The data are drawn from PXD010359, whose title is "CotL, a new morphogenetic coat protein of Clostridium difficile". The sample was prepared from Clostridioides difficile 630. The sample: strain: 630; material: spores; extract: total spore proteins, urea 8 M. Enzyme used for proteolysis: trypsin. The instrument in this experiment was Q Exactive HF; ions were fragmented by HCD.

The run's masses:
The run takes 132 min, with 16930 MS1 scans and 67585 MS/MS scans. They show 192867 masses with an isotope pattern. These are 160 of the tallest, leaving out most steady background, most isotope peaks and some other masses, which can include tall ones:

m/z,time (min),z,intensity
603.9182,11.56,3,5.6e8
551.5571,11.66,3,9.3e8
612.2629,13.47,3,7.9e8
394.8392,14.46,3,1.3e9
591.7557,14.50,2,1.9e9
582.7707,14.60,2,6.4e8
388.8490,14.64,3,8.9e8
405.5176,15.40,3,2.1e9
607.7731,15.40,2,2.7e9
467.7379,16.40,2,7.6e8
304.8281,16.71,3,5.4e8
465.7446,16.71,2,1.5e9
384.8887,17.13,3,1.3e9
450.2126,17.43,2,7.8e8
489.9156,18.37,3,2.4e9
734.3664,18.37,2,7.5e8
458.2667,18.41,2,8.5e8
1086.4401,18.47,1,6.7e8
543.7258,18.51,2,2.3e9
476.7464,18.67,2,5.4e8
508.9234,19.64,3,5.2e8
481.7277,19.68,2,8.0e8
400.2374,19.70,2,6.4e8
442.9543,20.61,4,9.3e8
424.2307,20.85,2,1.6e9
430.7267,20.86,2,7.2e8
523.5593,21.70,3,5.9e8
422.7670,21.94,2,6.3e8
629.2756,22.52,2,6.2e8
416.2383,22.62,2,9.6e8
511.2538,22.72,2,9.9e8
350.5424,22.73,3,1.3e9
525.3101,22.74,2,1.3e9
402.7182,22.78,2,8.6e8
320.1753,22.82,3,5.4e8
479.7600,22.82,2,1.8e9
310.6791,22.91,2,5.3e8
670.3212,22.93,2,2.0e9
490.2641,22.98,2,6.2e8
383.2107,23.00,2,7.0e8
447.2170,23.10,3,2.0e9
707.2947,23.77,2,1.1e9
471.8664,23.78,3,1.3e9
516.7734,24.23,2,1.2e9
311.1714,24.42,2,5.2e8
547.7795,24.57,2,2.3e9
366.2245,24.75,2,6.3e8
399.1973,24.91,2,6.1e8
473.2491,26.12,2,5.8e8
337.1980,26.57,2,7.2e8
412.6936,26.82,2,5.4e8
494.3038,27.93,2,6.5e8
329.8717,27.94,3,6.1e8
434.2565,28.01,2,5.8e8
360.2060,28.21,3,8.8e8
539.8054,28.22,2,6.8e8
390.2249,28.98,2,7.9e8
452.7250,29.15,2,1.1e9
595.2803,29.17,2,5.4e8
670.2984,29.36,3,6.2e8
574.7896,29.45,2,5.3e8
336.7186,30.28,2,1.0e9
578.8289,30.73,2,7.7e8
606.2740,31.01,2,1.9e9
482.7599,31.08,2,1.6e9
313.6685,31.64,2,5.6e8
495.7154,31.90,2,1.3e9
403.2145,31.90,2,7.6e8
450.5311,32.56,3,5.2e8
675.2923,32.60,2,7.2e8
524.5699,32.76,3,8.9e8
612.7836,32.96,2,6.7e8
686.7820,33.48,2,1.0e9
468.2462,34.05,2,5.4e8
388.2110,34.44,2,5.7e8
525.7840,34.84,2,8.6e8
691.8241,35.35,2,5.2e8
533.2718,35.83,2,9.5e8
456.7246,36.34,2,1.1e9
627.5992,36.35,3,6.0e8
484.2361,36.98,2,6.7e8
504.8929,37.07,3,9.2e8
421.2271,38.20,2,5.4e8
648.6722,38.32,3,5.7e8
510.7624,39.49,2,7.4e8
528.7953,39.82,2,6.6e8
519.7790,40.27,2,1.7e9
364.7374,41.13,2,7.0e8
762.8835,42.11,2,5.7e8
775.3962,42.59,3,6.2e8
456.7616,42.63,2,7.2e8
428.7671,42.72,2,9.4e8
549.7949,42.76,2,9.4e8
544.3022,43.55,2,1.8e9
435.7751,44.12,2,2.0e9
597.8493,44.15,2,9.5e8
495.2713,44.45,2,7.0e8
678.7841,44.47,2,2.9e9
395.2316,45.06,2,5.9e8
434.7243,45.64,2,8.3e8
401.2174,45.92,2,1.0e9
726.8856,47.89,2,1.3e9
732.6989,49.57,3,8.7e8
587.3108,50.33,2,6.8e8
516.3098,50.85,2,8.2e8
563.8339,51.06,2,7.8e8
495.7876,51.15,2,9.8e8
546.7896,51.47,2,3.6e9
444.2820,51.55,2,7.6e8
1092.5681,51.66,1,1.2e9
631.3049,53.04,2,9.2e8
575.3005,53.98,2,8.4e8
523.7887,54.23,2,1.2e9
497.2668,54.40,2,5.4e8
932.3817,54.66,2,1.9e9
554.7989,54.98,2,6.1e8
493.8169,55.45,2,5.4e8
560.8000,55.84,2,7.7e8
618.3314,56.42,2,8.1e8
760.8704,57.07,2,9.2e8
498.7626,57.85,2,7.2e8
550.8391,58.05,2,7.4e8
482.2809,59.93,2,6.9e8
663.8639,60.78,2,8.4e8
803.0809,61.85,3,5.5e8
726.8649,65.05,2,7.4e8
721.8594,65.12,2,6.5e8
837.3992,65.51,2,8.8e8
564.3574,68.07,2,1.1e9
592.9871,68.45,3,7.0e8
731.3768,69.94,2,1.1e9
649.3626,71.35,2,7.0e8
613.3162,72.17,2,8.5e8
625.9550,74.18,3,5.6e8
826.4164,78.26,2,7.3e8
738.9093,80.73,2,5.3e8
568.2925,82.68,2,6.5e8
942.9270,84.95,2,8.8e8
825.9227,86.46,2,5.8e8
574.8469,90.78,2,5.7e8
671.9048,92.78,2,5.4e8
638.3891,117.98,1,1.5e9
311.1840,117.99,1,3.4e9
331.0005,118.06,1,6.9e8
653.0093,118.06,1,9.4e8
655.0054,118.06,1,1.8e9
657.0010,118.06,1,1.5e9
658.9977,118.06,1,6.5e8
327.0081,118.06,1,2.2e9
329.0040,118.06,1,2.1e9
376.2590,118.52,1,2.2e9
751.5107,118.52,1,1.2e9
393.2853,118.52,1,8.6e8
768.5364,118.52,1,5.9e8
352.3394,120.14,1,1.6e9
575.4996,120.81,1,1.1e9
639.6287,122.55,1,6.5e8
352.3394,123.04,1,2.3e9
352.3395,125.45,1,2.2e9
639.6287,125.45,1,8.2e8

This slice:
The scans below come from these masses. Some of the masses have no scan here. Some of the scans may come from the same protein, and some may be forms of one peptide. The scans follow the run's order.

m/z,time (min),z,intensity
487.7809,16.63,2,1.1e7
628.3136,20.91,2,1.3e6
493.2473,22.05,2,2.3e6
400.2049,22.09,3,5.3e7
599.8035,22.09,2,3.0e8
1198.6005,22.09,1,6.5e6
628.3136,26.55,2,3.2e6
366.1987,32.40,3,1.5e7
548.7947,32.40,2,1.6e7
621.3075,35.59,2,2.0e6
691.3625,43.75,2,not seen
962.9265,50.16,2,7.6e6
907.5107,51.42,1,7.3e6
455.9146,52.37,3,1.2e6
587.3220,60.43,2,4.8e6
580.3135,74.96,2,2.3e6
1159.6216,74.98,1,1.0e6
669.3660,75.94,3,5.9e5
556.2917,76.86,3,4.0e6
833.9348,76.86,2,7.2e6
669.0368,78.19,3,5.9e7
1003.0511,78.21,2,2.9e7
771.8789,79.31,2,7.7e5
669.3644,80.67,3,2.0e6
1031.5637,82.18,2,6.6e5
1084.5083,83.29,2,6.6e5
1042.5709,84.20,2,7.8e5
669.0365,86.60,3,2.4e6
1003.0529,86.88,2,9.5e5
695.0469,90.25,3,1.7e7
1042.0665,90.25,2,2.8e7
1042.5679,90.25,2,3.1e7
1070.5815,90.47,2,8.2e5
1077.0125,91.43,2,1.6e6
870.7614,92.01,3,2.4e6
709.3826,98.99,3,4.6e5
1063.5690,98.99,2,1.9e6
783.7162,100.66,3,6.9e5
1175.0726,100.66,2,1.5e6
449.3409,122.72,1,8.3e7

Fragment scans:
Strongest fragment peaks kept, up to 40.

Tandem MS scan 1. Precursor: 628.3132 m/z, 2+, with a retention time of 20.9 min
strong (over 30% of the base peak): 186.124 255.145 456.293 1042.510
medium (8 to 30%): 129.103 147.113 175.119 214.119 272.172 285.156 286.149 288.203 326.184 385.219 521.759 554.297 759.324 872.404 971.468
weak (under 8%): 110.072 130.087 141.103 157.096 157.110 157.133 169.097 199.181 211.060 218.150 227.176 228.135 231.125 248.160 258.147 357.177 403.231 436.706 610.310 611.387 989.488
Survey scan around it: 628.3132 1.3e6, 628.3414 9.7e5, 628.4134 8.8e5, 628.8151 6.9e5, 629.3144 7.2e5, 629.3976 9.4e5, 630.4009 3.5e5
Peak identities:
mz,ion
147.113,y1 +K
759.324,y7
872.404,y8 +L
436.706,y8 2+
971.468,y9 +V
1042.510,y10 +A
521.759,y10 2+
214.119,b2 +NV
285.156,b3 +A
129.103,y1-H2O
130.087,y1-NH3
186.124,a2
110.072,Imm-H
Interpretation: NVAVLGH(+57.02)SGC(+57.02)GK
Estimated confidence: 35%

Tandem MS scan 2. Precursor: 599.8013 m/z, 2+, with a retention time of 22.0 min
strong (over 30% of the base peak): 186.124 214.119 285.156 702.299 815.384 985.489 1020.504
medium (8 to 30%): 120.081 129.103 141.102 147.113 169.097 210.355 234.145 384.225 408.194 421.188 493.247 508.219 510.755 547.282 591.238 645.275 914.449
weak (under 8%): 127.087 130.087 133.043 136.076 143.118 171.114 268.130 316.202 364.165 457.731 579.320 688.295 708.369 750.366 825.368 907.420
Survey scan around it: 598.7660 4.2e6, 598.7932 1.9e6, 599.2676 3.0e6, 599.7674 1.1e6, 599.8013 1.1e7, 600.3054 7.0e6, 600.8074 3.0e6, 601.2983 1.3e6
Peak identities:
mz,ion
147.113,y1 +K
364.165,y3 +C(+57.02)G
421.188,y4 +G
508.219,y5 +S
645.275,y6 +H
702.299,y7 +G
815.384,y8 +L
408.194,y8 2+
914.449,y9 +V
457.731,y9 2+
985.489,y10 +A
493.247,y10 2+
214.119,b2 +NV
285.156,b3 +A
384.225,b4 +V
129.103,y1-H2O
130.087,y1-NH3
268.130,b3-NH3
186.124,a2
143.118,internal-VA-CO
171.114,internal-VA
133.043,Imm-C(cam)
Interpretation: NVAVLGHSGC(+57.02)GK
Estimated confidence: 99%

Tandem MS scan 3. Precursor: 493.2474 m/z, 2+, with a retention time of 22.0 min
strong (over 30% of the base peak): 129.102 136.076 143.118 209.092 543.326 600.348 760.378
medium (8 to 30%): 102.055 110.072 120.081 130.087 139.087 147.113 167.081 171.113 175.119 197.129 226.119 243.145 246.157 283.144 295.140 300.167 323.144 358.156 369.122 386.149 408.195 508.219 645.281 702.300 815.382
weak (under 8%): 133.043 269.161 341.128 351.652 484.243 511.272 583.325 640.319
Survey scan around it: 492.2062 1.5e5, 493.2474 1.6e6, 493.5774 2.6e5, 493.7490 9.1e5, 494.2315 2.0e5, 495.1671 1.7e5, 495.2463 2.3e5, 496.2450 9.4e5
Relative to scan 2, the neutral mass is about 213.11 Da lighter. The peaks in common include scan 2's y1, y5, y6, y7, y8 and y8 2+. Moved by the same mass: that scan's b4 to 171.113 (b2 here).
Peak identities:
mz,ion
147.113,y1 +K
508.219,y5
645.281,y6 +H
323.144,y6 2+
702.300,y7 +G
351.652,y7 2+
815.382,y8 +L
408.195,y8 2+
171.113,b2 +AV
129.102,y1-H2O
130.087,y1-NH3
143.118,a2
484.243,precursor-H2O 2+
110.072,Imm-H
133.043,Imm-C(cam)
Interpretation: AVLGHSGC(+57.02)GK
Estimated confidence: 99%

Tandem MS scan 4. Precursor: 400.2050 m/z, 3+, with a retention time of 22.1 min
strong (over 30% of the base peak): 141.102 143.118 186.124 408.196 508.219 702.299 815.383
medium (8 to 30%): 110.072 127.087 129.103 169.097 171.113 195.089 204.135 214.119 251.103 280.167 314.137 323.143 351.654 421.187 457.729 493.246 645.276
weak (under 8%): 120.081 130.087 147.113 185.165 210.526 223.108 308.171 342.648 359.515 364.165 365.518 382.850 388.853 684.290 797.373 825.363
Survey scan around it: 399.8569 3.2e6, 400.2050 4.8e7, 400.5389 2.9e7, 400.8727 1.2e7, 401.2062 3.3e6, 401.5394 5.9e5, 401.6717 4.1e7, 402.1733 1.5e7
The same neutral mass as scan 2, at another charge and at about the same time. The peaks in common include that scan's y4, y5, y6, y7, y8, y8 2+, y9 2+ and y10 2+.
Peak identities:
mz,ion
147.113,y1 +K
204.135,y2 +G
364.165,y3 +C(+57.02)
421.187,y4 +G
508.219,y5 +S
645.276,y6 +H
323.143,y6 2+
702.299,y7 +G
351.654,y7 2+
815.383,y8 +L
408.196,y8 2+
457.729,y9 2+ +V
493.246,y10 2+ +A
214.119,b2 +NV
129.103,y1-H2O
130.087,y1-NH3
314.137,y6-H2O 2+
684.290,y7-H2O
342.648,y7-H2O 2+
797.373,y8-H2O
186.124,a2
143.118,internal-VA-CO
171.113,internal-VA
195.089,internal-GH
308.171,internal-LGH
110.072,Imm-H
Interpretation: NVAVLGHSGC(+57.02)GK
Estimated confidence: 99%

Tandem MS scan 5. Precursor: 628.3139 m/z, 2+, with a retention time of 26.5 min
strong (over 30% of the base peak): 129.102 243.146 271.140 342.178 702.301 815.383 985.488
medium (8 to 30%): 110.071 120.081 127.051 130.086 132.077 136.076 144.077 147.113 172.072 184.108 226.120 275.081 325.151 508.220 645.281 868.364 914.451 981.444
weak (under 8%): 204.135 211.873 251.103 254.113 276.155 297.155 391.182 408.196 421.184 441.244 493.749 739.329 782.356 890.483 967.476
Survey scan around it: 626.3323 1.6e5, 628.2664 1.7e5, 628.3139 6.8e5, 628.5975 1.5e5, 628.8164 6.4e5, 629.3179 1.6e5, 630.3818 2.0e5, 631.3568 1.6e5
Against scan 4, the neutral mass is about 57.02 Da heavier. Shared peaks include that scan's y1, y2, y4, y5, y6, y7, y8 and y8 2+. Shifted by that mass: that scan's b2 to 271.140.
Peak identities:
mz,ion
147.113,y1 +K
204.135,y2 +G
421.184,y4 +GC(+57.02)
508.220,y5 +S
645.281,y6 +H
702.301,y7 +G
815.383,y8 +L
408.196,y8 2+
914.451,y9 +V
985.488,y10 +A
172.072,b1 +(+57.02)-N
271.140,b2 +V
342.178,b3 +A
441.244,b4 +V
129.102,y1-H2O
130.086,y1-NH3
967.476,y10-H2O
254.113,b2-NH3
325.151,b3-NH3
144.077,a1
243.146,a2
275.081,internal-GC(+57.02)G
110.071,Imm-H
Interpretation: (+57.02)-NVAVLGHSGC(+57.02)GK
Estimated confidence: 80%

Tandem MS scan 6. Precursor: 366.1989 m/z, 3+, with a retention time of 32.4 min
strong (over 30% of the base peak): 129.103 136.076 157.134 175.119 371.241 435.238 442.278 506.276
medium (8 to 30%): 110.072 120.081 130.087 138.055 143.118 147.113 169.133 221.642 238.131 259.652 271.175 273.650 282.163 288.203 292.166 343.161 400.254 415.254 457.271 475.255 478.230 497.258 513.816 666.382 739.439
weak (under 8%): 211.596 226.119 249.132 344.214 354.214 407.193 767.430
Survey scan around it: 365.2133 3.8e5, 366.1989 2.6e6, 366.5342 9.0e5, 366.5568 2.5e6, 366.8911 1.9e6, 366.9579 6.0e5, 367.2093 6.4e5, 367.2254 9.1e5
Peak identities:
mz,ion
175.119,y1 +R
288.203,y2 +L
435.238,y3 +M(+15.99)
506.276,y4 +A
292.166,b2 +YK
407.193,b3 +D
478.230,b4 +A
271.175,y2-NH3
371.241,y3-CH4SO
442.278,y4-CH4SO
136.076,Imm-Y
Interpretation: YKDAIAM(+15.99)LR
Estimated confidence: 99%

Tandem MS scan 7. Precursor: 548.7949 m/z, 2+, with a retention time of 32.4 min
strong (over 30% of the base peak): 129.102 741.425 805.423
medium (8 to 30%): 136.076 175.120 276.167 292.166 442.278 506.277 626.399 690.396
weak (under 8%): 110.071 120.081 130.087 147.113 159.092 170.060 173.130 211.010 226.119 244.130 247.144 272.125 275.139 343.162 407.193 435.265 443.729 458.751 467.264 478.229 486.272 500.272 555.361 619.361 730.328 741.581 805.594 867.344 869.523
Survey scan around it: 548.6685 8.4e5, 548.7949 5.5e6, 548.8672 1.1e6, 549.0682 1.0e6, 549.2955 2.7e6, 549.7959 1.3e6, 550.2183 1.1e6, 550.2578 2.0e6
The same neutral mass as scan 6, at another charge and at about the same time. The peaks in common include that scan's b2, b3, b4, y1 and y4.
Peak identities:
mz,ion
175.120,y1 +R
506.277,y4 +AM(+15.99)L
619.361,y5 +I
690.396,y6 +A
805.423,y7 +D
467.264,y8 2+ +K
292.166,b2 +YK
407.193,b3 +D
478.229,b4 +A
442.278,y4-CH4SO
555.361,y5-CH4SO
626.399,y6-CH4SO
741.425,y7-CH4SO
869.523,y8-CH4SO
435.265,y8-CH4SO 2+
458.751,y8-NH3 2+
275.139,b2-NH3
136.076,Imm-Y
Interpretation: YKDAIAM(+15.99)LR
Estimated confidence: 99%

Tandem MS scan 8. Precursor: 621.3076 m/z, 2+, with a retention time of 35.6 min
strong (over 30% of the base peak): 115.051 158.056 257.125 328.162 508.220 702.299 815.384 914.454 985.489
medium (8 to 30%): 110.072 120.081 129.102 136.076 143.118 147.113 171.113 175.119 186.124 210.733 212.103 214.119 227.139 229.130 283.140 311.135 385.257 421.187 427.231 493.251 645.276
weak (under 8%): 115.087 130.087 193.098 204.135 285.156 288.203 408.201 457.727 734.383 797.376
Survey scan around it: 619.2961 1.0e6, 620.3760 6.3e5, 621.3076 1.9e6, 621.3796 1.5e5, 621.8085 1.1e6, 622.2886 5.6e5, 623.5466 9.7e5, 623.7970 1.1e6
Against scan 4, this peptide measures about 43.01 Da heavier. The peaks in common include that scan's y2, y4, y5, y6, y7, y8, y9 2+ and y10 2+. Moved by the same mass: that scan's b2 to 257.125.
Peak identities:
mz,ion
147.113,y1 +K
204.135,y2 +G
421.187,y4 +GC(+57.02)
508.220,y5 +S
645.276,y6 +H
702.299,y7 +G
815.384,y8 +L
914.454,y9 +V
457.727,y9 2+
985.489,y10 +A
493.251,y10 2+
158.056,b1 +(+43.01)-N
257.125,b2 +V
328.162,b3 +A
427.231,b4 +V
129.102,y1-H2O
130.087,y1-NH3
186.124,y2-H2O
797.376,y8-H2O
311.135,b3-NH3
229.130,a2
143.118,internal-VA-CO
171.113,internal-VA
110.072,Imm-H
Interpretation: (+43.01)-NVAVLGHSGC(+57.02)GK
Estimated confidence: 90%

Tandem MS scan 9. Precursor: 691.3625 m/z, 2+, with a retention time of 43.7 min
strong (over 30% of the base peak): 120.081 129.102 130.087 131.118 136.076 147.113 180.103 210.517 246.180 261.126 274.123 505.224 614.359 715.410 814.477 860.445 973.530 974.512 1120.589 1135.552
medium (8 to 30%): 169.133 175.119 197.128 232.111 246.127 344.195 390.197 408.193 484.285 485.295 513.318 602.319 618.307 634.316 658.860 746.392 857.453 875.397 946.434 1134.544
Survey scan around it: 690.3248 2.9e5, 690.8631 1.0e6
Peak identities:
mz,ion
147.113,y1 +K
390.197,y3 +NE
505.224,y4 +D
618.307,y5 +I
860.445,y7 +NK
973.530,y8 +I
1120.589,y9 +F
634.316,y10 2+ +M(+15.99)
261.126,b2 +IM(+15.99)
408.193,b3 +F
129.102,y1-H2O
130.087,y1-NH3
602.319,y10-CH4SO 2+
197.128,b2-CH4SO
344.195,b3-CH4SO
658.860,precursor-CH4SO 2+
120.081,Imm-F
Interpretation: IM(+15.99)FINKIDNEK at M+1
Estimated confidence: 99%

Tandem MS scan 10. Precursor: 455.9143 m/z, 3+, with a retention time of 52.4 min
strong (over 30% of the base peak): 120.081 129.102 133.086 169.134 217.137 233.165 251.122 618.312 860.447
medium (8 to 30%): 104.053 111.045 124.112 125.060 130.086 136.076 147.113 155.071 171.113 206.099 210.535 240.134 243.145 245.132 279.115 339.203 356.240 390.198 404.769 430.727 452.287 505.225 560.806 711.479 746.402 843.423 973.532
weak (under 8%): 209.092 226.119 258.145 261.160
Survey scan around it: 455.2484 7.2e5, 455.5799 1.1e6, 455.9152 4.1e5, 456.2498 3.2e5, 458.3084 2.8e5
Peak identities:
mz,ion
147.113,y1 +K
390.198,y3 +NE
505.225,y4 +D
618.312,y5 +I
746.402,y6 +K
860.447,y7 +N
430.727,y7 2+
973.532,y8 +I
560.806,y9 2+ +F
245.132,b2 +IM
129.102,y1-H2O
130.086,y1-NH3
258.145,y2-H2O
843.423,y7-NH3
217.137,a2
233.165,internal-FI-CO
243.145,internal-NK
251.122,internal-MF-CO
261.160,internal-FI
279.115,internal-MF
104.053,Imm-M
120.081,Imm-F
Interpretation: IMFINKIDNEK at M+1
Estimated confidence: 99%

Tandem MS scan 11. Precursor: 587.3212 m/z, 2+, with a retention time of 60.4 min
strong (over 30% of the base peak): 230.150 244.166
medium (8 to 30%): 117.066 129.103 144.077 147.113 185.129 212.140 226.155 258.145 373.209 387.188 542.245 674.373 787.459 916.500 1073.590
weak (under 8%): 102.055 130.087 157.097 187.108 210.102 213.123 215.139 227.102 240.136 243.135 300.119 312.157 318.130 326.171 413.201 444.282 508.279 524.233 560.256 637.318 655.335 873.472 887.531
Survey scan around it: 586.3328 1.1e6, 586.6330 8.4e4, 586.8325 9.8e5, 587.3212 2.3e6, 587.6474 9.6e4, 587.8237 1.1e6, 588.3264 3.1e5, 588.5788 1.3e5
Peak identities:
mz,ion
147.113,y1 +K
244.166,y2 +P
444.282,y4 +SI
674.373,y6 +TE
787.459,y7 +L
916.500,y8 +E
258.145,b2 +(+57.02)-SL
387.188,b3 +E
129.103,y1-H2O
130.087,y1-NH3
226.155,y2-H2O
240.136,b2-H2O
117.066,a1
230.150,a2
215.139,internal-LT
243.135,internal-LE
300.119,internal-TES-H2O
318.130,internal-TES
102.055,Imm-E
Interpretation: (+57.02)-SLELTESIPK
Estimated confidence: 70%

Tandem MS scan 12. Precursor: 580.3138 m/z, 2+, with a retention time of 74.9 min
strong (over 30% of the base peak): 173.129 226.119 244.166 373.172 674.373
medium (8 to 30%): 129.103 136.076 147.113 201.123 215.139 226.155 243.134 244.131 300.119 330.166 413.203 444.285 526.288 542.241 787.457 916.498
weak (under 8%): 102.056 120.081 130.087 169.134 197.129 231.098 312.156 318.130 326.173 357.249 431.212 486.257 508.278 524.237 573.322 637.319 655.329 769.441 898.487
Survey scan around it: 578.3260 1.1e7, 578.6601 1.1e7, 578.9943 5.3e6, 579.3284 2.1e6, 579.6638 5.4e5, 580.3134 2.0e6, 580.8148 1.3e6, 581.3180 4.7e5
Peak identities:
mz,ion
147.113,y1 +K
244.166,y2 +P
357.249,y3 +I
444.285,y4 +S
573.322,y5 +E
674.373,y6 +T
787.457,y7 +L
916.498,y8 +E
244.131,b2 +(+43.01)-SL
373.172,b3 +E
486.257,b4 +L
129.103,y1-H2O
130.087,y1-NH3
226.155,y2-H2O
769.441,y7-H2O
898.487,y8-H2O
226.119,b2-H2O
173.129,internal-SI-CO
197.129,internal-LT-H2O
201.123,internal-SI
215.139,internal-LT
231.098,internal-TE
243.134,internal-LE
300.119,internal-TES-H2O
312.156,internal-ESI-H2O
318.130,internal-TES
330.166,internal-ESI
431.212,internal-LTES
102.056,Imm-E
Interpretation: (+43.01)-SLELTESIPK
Estimated confidence: 90%

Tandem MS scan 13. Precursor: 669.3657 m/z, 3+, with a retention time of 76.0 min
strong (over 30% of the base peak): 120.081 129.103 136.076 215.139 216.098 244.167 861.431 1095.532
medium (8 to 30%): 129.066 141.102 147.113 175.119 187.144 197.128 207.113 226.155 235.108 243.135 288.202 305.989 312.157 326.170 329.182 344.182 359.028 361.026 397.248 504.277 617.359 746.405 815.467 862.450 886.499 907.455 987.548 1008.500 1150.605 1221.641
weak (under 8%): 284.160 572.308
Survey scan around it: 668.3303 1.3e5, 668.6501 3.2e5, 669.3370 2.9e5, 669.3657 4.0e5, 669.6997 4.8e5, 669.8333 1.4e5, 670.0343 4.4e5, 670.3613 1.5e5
Peak identities:
mz,ion
147.113,y1 +K
244.167,y2 +P
815.467,y7
886.499,y8 +A
987.548,y9 +T
1150.605,y10 +Y
1221.641,y11 +A
216.098,b2 +TN
329.182,b3 +L
129.103,y1-H2O
226.155,y2-H2O
312.157,b3-NH3
326.170,internal-IET-H2O
344.182,internal-IET
136.076,Imm-Y
Interpretation: TNLIETIAYTANTN(+0.98)KIPK
Estimated confidence: 50%
Runners-up: TNLIETIAYTAN(+0.98)TNKIPK (prob. 45%)
The peaks do not settle the modification site.

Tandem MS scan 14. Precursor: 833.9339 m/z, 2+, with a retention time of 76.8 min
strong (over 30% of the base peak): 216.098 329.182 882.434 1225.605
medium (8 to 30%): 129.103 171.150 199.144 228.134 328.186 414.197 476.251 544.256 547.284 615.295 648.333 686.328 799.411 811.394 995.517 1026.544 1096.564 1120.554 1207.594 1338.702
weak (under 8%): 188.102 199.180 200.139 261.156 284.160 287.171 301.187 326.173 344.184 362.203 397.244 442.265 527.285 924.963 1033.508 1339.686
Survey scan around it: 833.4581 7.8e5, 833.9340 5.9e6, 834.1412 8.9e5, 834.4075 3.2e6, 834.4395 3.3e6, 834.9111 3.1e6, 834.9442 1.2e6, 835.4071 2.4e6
Peak identities:
mz,ion
261.156,y2 +NK
362.203,y3 +T
476.251,y4 +N
547.284,y5 +A
648.333,y6 +T
811.394,y7 +Y
882.434,y8 +A
995.517,y9 +I
1096.564,y10 +T
1225.605,y11 +E
1338.702,y12 +I
216.098,b2 +TN
329.182,b3 +L
442.265,b4 +I
129.103,y1-H2O
1207.594,y11-H2O
188.102,a2
301.187,a3
200.139,internal-NL-CO
228.134,internal-NL
326.173,internal-IET-H2O
344.184,internal-IET
Interpretation: TNLIETIAYTANTNK
Estimated confidence: 99%

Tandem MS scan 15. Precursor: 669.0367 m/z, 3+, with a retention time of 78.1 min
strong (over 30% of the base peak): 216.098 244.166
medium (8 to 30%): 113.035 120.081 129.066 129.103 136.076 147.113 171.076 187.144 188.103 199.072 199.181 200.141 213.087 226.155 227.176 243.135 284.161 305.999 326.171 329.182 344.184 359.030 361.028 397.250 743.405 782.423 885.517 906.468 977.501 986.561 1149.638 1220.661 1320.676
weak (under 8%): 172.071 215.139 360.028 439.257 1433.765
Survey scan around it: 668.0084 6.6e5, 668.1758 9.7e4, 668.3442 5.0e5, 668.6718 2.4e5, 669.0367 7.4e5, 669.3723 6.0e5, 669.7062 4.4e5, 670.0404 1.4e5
Compared with scan 14, this peptide measures about 338.24 Da heavier. The peaks in common include that scan's b2 and b3. Moved by the same mass: scan 14's y5 to 885.517 (y8 here), y6 to 986.561 (y9 here), y7 to 1149.638 (y10 here), y8 to 1220.661 (y11 here).
Peak identities:
mz,ion
147.113,y1 +K
244.166,y2 +P
885.517,y8
986.561,y9 +T
1149.638,y10 +Y
1220.661,y11 +A
782.423,y14 2+ +ETI
216.098,b2 +TN
329.182,b3 +L
129.103,y1-H2O
226.155,y2-H2O
199.072,b2-NH3
188.103,a2
187.144,internal-TI-CO
199.181,internal-LI-CO
215.139,internal-TI
227.176,internal-LI
243.135,internal-IE
326.171,internal-IET-H2O
344.184,internal-IET
136.076,Imm-Y
Interpretation: TNLIETIAYTANTNKIPK
Estimated confidence: 99%

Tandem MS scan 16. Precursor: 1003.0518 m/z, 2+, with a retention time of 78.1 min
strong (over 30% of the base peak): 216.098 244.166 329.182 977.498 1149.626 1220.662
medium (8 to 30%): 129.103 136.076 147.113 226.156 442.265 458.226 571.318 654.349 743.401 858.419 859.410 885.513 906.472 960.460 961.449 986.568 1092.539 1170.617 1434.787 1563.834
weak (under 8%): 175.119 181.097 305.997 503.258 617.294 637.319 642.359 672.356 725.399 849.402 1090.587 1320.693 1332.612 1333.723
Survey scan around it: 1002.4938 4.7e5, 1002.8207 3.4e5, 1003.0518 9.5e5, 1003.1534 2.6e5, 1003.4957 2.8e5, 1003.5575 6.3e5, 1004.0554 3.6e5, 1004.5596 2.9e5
Same neutral mass as scan 15, in a different charge state and at about the same time. The peaks in common include that scan's b2, b3, y1, y2, y8, y9, y10 and y11.
Peak identities:
mz,ion
147.113,y1 +K
244.166,y2 +P
885.513,y8
986.568,y9 +T
1149.626,y10 +Y
1220.662,y11 +A
1434.787,y13 +TI
1563.834,y14 +E
216.098,b2 +TN
329.182,b3 +L
442.265,b4 +I
672.356,b6 +ET
129.103,y1-H2O
226.156,y2-H2O
654.349,b6-H2O
136.076,Imm-Y
Interpretation: TNLIETIAYTANTNKIPK
Estimated confidence: 99%

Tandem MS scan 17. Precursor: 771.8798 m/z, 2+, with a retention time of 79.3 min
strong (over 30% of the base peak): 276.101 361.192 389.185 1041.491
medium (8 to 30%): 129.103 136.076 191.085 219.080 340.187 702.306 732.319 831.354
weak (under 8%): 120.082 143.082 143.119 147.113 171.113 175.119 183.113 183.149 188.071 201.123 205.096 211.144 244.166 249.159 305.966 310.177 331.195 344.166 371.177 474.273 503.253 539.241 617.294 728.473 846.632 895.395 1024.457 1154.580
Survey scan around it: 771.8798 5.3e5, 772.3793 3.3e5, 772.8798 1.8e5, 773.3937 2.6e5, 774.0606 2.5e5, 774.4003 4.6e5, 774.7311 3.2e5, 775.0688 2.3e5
Peak identities:
mz,ion
147.113,y1 +K
310.177,y2 +Y
539.241,y4 +ND
702.306,y5 +Y
831.354,y6 +E
1041.491,y8 +PI
1154.580,y9 +I
219.080,b2 +SM
276.101,b3 +G
389.185,b4 +L
129.103,y1-H2O
1024.457,y8-NH3
371.177,b4-H2O
191.085,a2
361.192,a4
143.119,internal-GL-CO
171.113,internal-GL
183.149,internal-IP-CO
211.144,internal-IP
340.187,internal-PIE
503.253,internal-PIEY
617.294,internal-PIEYN
732.319,internal-PIEYND
136.076,Imm-Y
Interpretation: SMGLIPIEYNDYK
Estimated confidence: 99%

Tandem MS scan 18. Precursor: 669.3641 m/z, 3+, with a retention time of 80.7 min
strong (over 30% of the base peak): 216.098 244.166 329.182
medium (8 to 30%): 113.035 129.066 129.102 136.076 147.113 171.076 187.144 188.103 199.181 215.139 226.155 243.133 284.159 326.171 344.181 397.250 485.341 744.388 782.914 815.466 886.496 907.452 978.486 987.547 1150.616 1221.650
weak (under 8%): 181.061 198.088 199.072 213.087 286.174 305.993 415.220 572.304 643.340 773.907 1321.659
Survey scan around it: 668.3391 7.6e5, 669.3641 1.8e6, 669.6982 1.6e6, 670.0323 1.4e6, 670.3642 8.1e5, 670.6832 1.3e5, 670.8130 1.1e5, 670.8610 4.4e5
Relative to scan 16, the neutral mass is about 0.98 Da heavier. Recurring here: scan 16's b2, b3, y1 and y2. Shifted by that mass: that scan's y8 to 886.496, y9 to 987.547, y10 to 1150.616, y11 to 1221.650.
Peak identities:
mz,ion
147.113,y1 +K
244.166,y2 +P
485.341,y4 +KI
815.466,y7 +NTN(+0.98)
886.496,y8 +A
987.547,y9 +T
1150.616,y10 +Y
1221.650,y11 +A
782.914,y14 2+ +ETI
216.098,b2 +TN
329.182,b3 +L
129.102,y1-H2O
226.155,y2-H2O
773.907,y14-H2O 2+
198.088,b2-H2O
199.072,b2-NH3
188.103,a2
187.144,internal-TI-CO
215.139,internal-TI
243.133,internal-IE
286.174,internal-TIA
326.171,internal-IET-H2O
344.181,internal-IET
415.220,internal-ETIA
136.076,Imm-Y
Interpretation: TNLIETIAYTANTN(+0.98)KIPK
Estimated confidence: 60%
Runners-up: TNLIETIAYTAN(+0.98)TNKIPK (prob. 40%)
The peaks do not settle the modification site.

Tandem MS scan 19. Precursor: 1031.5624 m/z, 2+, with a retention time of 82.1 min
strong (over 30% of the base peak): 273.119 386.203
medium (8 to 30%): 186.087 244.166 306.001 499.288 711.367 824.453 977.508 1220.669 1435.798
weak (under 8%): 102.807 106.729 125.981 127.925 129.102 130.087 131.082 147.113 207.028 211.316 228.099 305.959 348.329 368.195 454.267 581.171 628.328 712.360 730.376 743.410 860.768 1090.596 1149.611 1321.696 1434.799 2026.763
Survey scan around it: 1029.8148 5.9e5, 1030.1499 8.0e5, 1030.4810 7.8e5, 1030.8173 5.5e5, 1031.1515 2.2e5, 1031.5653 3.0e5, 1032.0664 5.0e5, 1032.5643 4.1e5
Peak identities:
mz,ion
147.113,y1 +K
244.166,y2 +P
1149.611,y10
1220.669,y11 +A
1434.799,y13 +TI
273.119,b2 +(+57.02)-TN
386.203,b3 +L
499.288,b4 +I
628.328,b5 +E
129.102,y1-H2O
130.087,y1-NH3
368.195,b3-H2O
711.367,b6-H2O
712.360,b6-NH3
824.453,b7-H2O
131.082,a1
186.087,internal-AN
1435.798,y13 13C
Interpretation: (+57.02)-TNLIETIAYTANTNKIPK
Estimated confidence: 35%

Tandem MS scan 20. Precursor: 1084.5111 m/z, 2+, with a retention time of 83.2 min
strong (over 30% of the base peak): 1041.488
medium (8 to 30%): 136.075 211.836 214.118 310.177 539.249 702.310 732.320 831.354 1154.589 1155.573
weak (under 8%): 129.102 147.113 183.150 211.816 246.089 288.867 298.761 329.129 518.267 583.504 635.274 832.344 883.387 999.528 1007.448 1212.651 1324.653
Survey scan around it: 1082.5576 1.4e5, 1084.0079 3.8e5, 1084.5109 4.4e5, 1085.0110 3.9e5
Peak identities:
mz,ion
147.113,y1 +K
310.177,y2 +Y
539.249,y4 +ND
702.310,y5 +Y
831.354,y6 +E
1041.488,y8 +PI
1154.589,y9 +I
214.118,b2 +VN
129.102,y1-H2O
246.089,internal-NM
732.320,internal-PIEYND
136.075,Imm-Y
Interpretation: VNMTYSM(+15.99)GLIPIEYNDYK at M+1
Estimated confidence: 70%
Runners-up: VNM(+15.99)TYSMGLIPIEYNDYK at M+1 (prob. 30%)
The peaks do not settle the modification site.

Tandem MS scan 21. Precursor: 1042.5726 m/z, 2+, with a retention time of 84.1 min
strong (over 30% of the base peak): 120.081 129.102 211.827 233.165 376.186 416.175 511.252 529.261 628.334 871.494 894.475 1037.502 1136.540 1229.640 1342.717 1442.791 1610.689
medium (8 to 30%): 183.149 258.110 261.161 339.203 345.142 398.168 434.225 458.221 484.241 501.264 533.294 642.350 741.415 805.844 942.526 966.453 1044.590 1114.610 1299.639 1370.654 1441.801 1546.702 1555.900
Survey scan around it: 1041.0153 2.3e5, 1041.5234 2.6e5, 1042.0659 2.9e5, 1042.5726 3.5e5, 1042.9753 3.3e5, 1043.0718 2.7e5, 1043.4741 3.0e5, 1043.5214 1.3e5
Peak identities:
mz,ion
434.225,y4
533.294,y5 +V
871.494,y8 +PIQ
942.526,y9 +A
1114.610,y11 +AT
1229.640,y12 +D
1342.717,y13 +I
1441.801,y14 +V
345.142,b4
416.175,b5 +A
529.261,b6 +I
642.350,b7 +I
741.415,b8 +V
129.102,y1-H2O
398.168,b5-H2O
511.252,b6-H2O
501.264,a6
258.110,internal-DAA
339.203,internal-PIQ
Interpretation: ASDAAIIVIDATAPIQVGTEK at M+1
Estimated confidence: 99%

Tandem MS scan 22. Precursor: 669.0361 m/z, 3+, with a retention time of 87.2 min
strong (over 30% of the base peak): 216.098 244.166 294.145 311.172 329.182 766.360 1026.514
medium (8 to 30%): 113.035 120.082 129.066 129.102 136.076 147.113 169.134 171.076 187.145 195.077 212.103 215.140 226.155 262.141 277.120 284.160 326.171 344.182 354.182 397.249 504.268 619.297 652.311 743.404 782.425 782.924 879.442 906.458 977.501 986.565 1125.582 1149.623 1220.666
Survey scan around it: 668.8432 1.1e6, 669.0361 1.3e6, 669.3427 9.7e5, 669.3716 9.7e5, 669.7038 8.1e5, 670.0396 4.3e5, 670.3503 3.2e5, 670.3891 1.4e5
The same precursor as scan 15, but 9 min later. The peaks in common include that scan's b2, b3, y1, y2, y9, y10, y11 and y14 2+.
Peak identities:
mz,ion
147.113,y1 +K
244.166,y2 +P
986.565,y9
1149.623,y10 +Y
1220.666,y11 +A
782.425,y14 2+ +ETI
216.098,b2 +TN
329.182,b3 +L
129.102,y1-H2O
226.155,y2-H2O
311.172,b3-H2O
326.171,internal-IET-H2O
344.182,internal-IET
136.076,Imm-Y
782.924,y14 2+ 13C
Interpretation: TNLIETIAYTANTNKIPK
Estimated confidence: 90%

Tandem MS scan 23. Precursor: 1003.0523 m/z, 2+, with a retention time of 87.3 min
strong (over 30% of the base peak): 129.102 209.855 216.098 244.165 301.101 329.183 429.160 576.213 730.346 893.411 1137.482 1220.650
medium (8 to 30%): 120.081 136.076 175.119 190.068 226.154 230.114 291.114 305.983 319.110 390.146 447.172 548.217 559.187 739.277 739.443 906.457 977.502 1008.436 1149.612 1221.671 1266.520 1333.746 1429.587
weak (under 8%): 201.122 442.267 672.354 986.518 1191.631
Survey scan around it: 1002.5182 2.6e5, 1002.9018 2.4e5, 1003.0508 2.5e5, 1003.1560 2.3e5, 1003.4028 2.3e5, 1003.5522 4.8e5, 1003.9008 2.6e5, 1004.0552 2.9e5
Same precursor as scan 16, but 9 min later. Recurring here: scan 16's b2, b3, b4, b6, y2, y10 and y11.
Peak identities:
mz,ion
244.165,y2 +PK
1149.612,y10
1220.650,y11 +A
1333.746,y12 +I
216.098,b2 +TN
329.183,b3 +L
442.267,b4 +I
672.354,b6 +ET
1191.631,b11
129.102,y1-H2O
226.154,y2-H2O
136.076,Imm-Y
Interpretation: TNLIETIAYTANTNKIPK
Estimated confidence: 90%

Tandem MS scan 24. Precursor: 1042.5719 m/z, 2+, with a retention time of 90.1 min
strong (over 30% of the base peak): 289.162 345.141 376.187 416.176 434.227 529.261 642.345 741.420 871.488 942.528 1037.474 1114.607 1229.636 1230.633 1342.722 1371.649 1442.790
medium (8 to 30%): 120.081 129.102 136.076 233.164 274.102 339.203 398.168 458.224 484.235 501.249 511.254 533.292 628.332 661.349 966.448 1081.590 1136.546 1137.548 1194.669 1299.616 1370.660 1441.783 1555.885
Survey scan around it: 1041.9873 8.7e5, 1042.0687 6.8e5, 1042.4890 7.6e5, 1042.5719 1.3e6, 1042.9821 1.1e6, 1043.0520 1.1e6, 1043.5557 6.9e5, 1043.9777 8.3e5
Peak identities:
mz,ion
434.227,y4
533.292,y5 +V
661.349,y6 +Q
871.488,y8 +PI
942.528,y9 +A
1114.607,y11 +AT
1229.636,y12 +D
1342.722,y13 +I
1441.783,y14 +V
274.102,b3 +ASD
345.141,b4 +A
416.176,b5 +A
529.261,b6 +I
642.345,b7 +I
741.420,b8 +V
129.102,y1-H2O
398.168,b5-H2O
511.254,b6-H2O
339.203,internal-PIQ
1230.633,y12 13C
1442.790,y14 13C
Interpretation: ASDAAIIVIDATAPIQVGTEK at M+1
Estimated confidence: 99%

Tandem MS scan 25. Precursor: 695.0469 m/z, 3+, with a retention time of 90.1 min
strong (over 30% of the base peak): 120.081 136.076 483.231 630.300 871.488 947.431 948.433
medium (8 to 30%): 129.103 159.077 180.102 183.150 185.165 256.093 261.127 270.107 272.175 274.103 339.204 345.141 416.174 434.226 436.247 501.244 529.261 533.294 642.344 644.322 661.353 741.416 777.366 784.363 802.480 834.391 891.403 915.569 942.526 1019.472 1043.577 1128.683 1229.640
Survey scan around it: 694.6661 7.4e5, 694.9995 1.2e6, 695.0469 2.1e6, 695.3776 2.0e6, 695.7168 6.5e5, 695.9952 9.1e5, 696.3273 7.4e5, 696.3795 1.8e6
Peak identities:
mz,ion
434.226,y4
533.294,y5 +V
661.353,y6 +Q
871.488,y8 +PI
436.247,y8 2+
942.526,y9 +A
1043.577,y10 +T
1229.640,y12 +DA
159.077,b2 +AS
274.103,b3 +D
345.141,b4 +A
416.174,b5 +A
529.261,b6 +I
642.344,b7 +I
741.416,b8 +V
129.103,y1-H2O
180.102,y3-H2O 2+
644.322,y6-NH3
256.093,b3-H2O
339.204,internal-PIQ
Interpretation: ASDAAIIVIDATAPIQVGTEK
Estimated confidence: 99%

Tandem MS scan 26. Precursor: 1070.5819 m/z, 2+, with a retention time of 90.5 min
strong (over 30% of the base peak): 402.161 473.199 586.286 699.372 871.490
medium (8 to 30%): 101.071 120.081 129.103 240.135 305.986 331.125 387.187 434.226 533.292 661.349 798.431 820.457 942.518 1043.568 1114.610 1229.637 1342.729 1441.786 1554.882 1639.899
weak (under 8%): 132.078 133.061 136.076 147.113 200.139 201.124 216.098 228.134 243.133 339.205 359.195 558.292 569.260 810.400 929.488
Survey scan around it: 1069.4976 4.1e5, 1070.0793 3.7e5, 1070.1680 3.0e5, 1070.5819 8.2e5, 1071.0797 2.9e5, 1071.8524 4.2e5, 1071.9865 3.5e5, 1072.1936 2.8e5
Relative to scan 25, this peptide measures about 57.03 Da heavier. The peaks in common include scan 25's y4, y5, y6, y8, y9, y10 and y12. Shifted by that mass: scan 25's b3 to 331.125, b4 to 402.161, b5 to 473.199, b6 to 586.286, b7 to 699.372.
Peak identities:
mz,ion
147.113,y1 +K
434.226,y4 +GTE
533.292,y5 +V
661.349,y6 +Q
871.490,y8 +PI
942.518,y9 +A
1043.568,y10 +T
1114.610,y11 +A
1229.637,y12 +D
1342.729,y13 +I
1441.786,y14 +V
1554.882,y15 +I
216.098,b2 +(+57.02)-AS
331.125,b3 +D
402.161,b4 +A
473.199,b5 +A
586.286,b6 +I
699.372,b7 +I
798.431,b8 +V
129.103,y1-H2O
359.195,y3-H2O
101.071,a1
558.292,a6
200.139,internal-QV-CO
228.134,internal-QV
339.205,internal-PIQ
387.187,internal-VGTE
Interpretation: (+57.02)-ASDAAIIVIDATAPIQVGTEK
Estimated confidence: 75%

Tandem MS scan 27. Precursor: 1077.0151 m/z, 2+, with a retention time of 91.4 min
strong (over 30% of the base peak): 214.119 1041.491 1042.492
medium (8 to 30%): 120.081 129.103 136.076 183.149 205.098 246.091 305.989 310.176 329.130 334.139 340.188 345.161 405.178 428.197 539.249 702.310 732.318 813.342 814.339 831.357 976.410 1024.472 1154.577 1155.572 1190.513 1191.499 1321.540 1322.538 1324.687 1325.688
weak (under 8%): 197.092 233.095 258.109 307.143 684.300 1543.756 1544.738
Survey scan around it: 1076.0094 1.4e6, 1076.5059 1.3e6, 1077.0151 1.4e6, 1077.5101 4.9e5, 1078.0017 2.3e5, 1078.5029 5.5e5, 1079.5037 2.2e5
Peak identities:
mz,ion
310.176,y2 +YK
539.249,y4 +ND
702.310,y5 +Y
831.357,y6 +E
1041.491,y8 +PI
1154.577,y9 +I
1324.687,y11 +GL
214.119,b2 +VN
345.161,b3 +M
129.103,y1-H2O
684.300,y5-H2O
813.342,y6-H2O
814.339,y6-NH3
1024.472,y8-NH3
197.092,b2-NH3
428.197,b4-H2O
233.095,internal-MT
246.091,internal-NM
340.188,internal-PIE
732.318,internal-PIEYND
136.076,Imm-Y
1042.492,y8 13C
1155.572,y9 13C
1325.688,y11 13C
Interpretation: VNMTYSMGLIPIEYNDYK at M+2
Estimated confidence: 99%

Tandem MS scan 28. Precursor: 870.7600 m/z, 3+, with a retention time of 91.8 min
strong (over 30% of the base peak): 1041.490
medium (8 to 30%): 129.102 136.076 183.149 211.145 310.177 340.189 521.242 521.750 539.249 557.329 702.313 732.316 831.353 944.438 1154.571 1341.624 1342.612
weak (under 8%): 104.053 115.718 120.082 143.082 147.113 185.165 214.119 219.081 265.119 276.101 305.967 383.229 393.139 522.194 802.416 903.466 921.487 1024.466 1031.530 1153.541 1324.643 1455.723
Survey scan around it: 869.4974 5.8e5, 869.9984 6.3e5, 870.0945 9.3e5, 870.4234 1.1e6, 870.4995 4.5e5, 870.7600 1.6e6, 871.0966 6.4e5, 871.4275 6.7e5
Peak identities:
mz,ion
147.113,y1 +K
310.177,y2 +Y
539.249,y4 +ND
702.313,y5 +Y
831.353,y6 +E
944.438,y7 +I
1041.490,y8 +P
521.242,y8 2+
1154.571,y9 +I
1455.723,y12 +MGL
557.329,b5
802.416,b7 +NM
903.466,b8 +T
1341.624,b12
129.102,y1-H2O
1024.466,y8-NH3
183.149,internal-IP-CO
211.145,internal-IP
214.119,internal-VN
219.081,internal-SM
265.119,internal-TY
276.101,internal-SMG
340.189,internal-PIE
393.139,internal-YND
104.053,Imm-M
136.076,Imm-Y
Interpretation: LTDKVNMTYSMGLIPIEYNDYK at M+2
Estimated confidence: 99%

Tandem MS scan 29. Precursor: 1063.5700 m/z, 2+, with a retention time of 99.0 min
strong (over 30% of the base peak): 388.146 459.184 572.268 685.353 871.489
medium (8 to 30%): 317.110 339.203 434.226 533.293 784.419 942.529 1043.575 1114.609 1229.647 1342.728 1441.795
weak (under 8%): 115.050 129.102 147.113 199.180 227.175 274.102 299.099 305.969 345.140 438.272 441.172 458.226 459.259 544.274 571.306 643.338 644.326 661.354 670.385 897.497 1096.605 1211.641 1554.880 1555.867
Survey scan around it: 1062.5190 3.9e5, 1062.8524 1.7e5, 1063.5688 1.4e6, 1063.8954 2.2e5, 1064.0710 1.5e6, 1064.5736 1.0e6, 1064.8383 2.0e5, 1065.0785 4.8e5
Relative to scan 25, the neutral mass is about 43.01 Da heavier. Shared peaks include that scan's y4, y5, y6, y8, y9, y10 and y12. Shifted by that mass: scan 25's b3 to 317.110, b4 to 388.146, b5 to 459.184, b6 to 572.268, b7 to 685.353.
Peak identities:
mz,ion
147.113,y1 +K
434.226,y4 +GTE
533.293,y5 +V
661.354,y6 +Q
871.489,y8 +PI
942.529,y9 +A
1043.575,y10 +T
1114.609,y11 +A
1229.647,y12 +D
1342.728,y13 +I
1441.795,y14 +V
1554.880,y15 +I
115.050,b1 +(+43.01)-A
317.110,b3 +SD
388.146,b4 +A
459.184,b5 +A
572.268,b6 +I
685.353,b7 +I
784.419,b8 +V
897.497,b9 +I
129.102,y1-H2O
643.338,y6-H2O
644.326,y6-NH3
1096.605,y11-H2O
1211.641,y12-H2O
299.099,b3-H2O
441.172,b5-H2O
544.274,a6
199.180,internal-II-CO
227.175,internal-II
274.102,internal-SDA
339.203,internal-PIQ
345.140,internal-SDAA
438.272,internal-PIQV
Interpretation: (+43.01)-ASDAAIIVIDATAPIQVGTEK
Estimated confidence: 90%

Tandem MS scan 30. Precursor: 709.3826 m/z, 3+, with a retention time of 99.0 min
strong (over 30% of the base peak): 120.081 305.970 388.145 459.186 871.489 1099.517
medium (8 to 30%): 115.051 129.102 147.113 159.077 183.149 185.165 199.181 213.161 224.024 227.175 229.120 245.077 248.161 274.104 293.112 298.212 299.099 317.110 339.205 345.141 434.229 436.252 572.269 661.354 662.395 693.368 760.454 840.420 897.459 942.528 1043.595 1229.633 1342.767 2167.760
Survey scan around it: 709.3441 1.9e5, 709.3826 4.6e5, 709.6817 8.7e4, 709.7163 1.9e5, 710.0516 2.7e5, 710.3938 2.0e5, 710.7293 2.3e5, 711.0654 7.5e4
The same neutral mass as scan 29, at another charge and at about the same time. Recurring here: that scan's b5, b6, y1, y4, y6, y8, y9 and y12.
Peak identities:
mz,ion
147.113,y1 +K
434.229,y4 +GTE
661.354,y6 +QV
871.489,y8 +PI
436.252,y8 2+
942.528,y9 +A
1229.633,y12 +DAT
115.051,b1 +(+43.01)-A
317.110,b3 +SD
388.145,b4 +A
459.186,b5 +A
572.269,b6 +I
129.102,y1-H2O
299.099,b3-H2O
159.077,internal-GT
185.165,internal-IV-CO
199.181,internal-II-CO
213.161,internal-IV
227.175,internal-II
229.120,internal-ID
274.104,internal-SDA
298.212,internal-AII
339.205,internal-PIQ
345.141,internal-SDAA
Interpretation: (+43.01)-ASDAAIIVIDATAPIQVGTEK
Estimated confidence: 85%

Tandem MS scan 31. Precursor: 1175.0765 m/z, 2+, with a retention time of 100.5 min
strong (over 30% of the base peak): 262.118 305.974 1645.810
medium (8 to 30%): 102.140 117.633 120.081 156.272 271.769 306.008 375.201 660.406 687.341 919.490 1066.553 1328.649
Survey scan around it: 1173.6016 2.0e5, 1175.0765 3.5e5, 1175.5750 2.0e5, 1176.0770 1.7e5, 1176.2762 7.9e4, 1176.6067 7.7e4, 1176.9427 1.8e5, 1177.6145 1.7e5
Peak identities:
mz,ion
660.406,y6
919.490,y9 +SGD
1066.553,y10 +F
1328.649,y12 +FD
1645.810,y15 +PGY
262.118,b2 +FN
375.201,b3 +L
687.341,b6-NH3
120.081,Imm-F
Interpretation: FNLLDTPGYFDFSGDVVSSLR
Estimated confidence: 90%

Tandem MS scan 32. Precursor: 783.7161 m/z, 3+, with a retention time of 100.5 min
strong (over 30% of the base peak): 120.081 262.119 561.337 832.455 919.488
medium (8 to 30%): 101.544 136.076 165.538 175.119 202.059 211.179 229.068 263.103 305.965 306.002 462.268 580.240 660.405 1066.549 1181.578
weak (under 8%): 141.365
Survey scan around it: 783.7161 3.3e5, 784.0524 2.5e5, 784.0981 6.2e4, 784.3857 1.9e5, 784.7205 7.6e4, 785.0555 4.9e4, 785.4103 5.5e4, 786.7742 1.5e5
Same neutral mass as scan 31, at another charge and at about the same time. The peaks in common include that scan's b2, y6, y9 and y10.
Peak identities:
mz,ion
175.119,y1 +R
462.268,y4 +SSL
561.337,y5 +V
660.405,y6 +V
832.455,y8 +GD
919.488,y9 +S
1066.549,y10 +F
1181.578,y11 +D
262.119,b2 +FN
263.103,internal-FD
580.240,internal-PGYFD
120.081,Imm-F
136.076,Imm-Y
Interpretation: FNLLDTPGYFDFSGDVVSSLR
Estimated confidence: 90%

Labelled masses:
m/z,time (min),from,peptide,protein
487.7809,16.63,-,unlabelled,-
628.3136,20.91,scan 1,NVAVLGH(+57.02)SGC(+57.02)GK (only a guess),"fusA1, if the peptide is right"
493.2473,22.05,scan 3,AVLGHSGC(+57.02)GK,fusA1
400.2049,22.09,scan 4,NVAVLGHSGC(+57.02)GK,fusA1
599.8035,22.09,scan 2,NVAVLGHSGC(+57.02)GK,fusA1
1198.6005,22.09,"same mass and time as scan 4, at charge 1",NVAVLGHSGC(+57.02)GK,fusA1
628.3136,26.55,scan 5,(+57.02)-NVAVLGHSGC(+57.02)GK (uncertain),"fusA1, if the peptide is right"
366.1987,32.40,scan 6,YKDAIAM(+15.99)LR,fusA1
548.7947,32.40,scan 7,YKDAIAM(+15.99)LR,fusA1
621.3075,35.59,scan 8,(+43.01)-NVAVLGHSGC(+57.02)GK,fusA1
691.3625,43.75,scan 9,IM(+15.99)FINKIDNEK at M+1,fusA1
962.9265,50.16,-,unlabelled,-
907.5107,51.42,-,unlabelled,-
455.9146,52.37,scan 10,IMFINKIDNEK at M+1,fusA1
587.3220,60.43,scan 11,(+57.02)-SLELTESIPK (uncertain),"fusA1, if the peptide is right"
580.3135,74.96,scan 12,(+43.01)-SLELTESIPK,fusA1
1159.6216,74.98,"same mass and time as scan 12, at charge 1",(+43.01)-SLELTESIPK,fusA1
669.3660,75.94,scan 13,TNLIETIAYTANTN(+0.98)KIPK (site uncertain),fusA1
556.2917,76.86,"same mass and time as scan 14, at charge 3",TNLIETIAYTANTNK,fusA1
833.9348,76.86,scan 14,TNLIETIAYTANTNK,fusA1
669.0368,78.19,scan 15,TNLIETIAYTANTNKIPK,fusA1
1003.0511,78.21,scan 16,TNLIETIAYTANTNKIPK,fusA1
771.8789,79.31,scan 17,SMGLIPIEYNDYK,fusA1
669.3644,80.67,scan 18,TNLIETIAYTANTN(+0.98)KIPK (site uncertain),fusA1
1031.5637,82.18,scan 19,(+57.02)-TNLIETIAYTANTNKIPK (only a guess),"fusA1, if the peptide is right"
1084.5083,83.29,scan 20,VNMTYSM(+15.99)GLIPIEYNDYK at M+1 (site uncertain),fusA1
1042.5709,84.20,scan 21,ASDAAIIVIDATAPIQVGTEK at M+1,fusA1
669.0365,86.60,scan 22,TNLIETIAYTANTNKIPK,fusA1
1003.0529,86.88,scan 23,TNLIETIAYTANTNKIPK,fusA1
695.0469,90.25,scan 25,ASDAAIIVIDATAPIQVGTEK,fusA1
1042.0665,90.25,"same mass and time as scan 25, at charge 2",ASDAAIIVIDATAPIQVGTEK,fusA1
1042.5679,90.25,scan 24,ASDAAIIVIDATAPIQVGTEK at M+1,fusA1
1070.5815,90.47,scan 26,(+57.02)-ASDAAIIVIDATAPIQVGTEK (uncertain),"fusA1, if the peptide is right"
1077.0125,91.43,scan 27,VNMTYSMGLIPIEYNDYK at M+2,fusA1
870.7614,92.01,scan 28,LTDKVNMTYSMGLIPIEYNDYK at M+2,fusA1
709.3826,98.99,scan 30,(+43.01)-ASDAAIIVIDATAPIQVGTEK,fusA1
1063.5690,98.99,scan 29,(+43.01)-ASDAAIIVIDATAPIQVGTEK,fusA1
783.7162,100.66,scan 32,FNLLDTPGYFDFSGDVVSSLR,fusA1
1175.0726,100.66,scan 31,FNLLDTPGYFDFSGDVVSSLR,fusA1
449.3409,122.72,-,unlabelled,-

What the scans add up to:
- Scans 2, 3, 4, 6, 7, 8, 9, 10, 12, 13, 14, 15, 16, 17, 18, 20, 21, 22, 23, 24, 25, 27, 28, 29, 30, 31 and 32: 12 peptides of Elongation factor G (EF-G) (fusA1, Q18CA6). These scans cover residues 11-125 and 128-136 of its 642 residues. Scans 1, 5, 11, 19 and 26 may belong here too.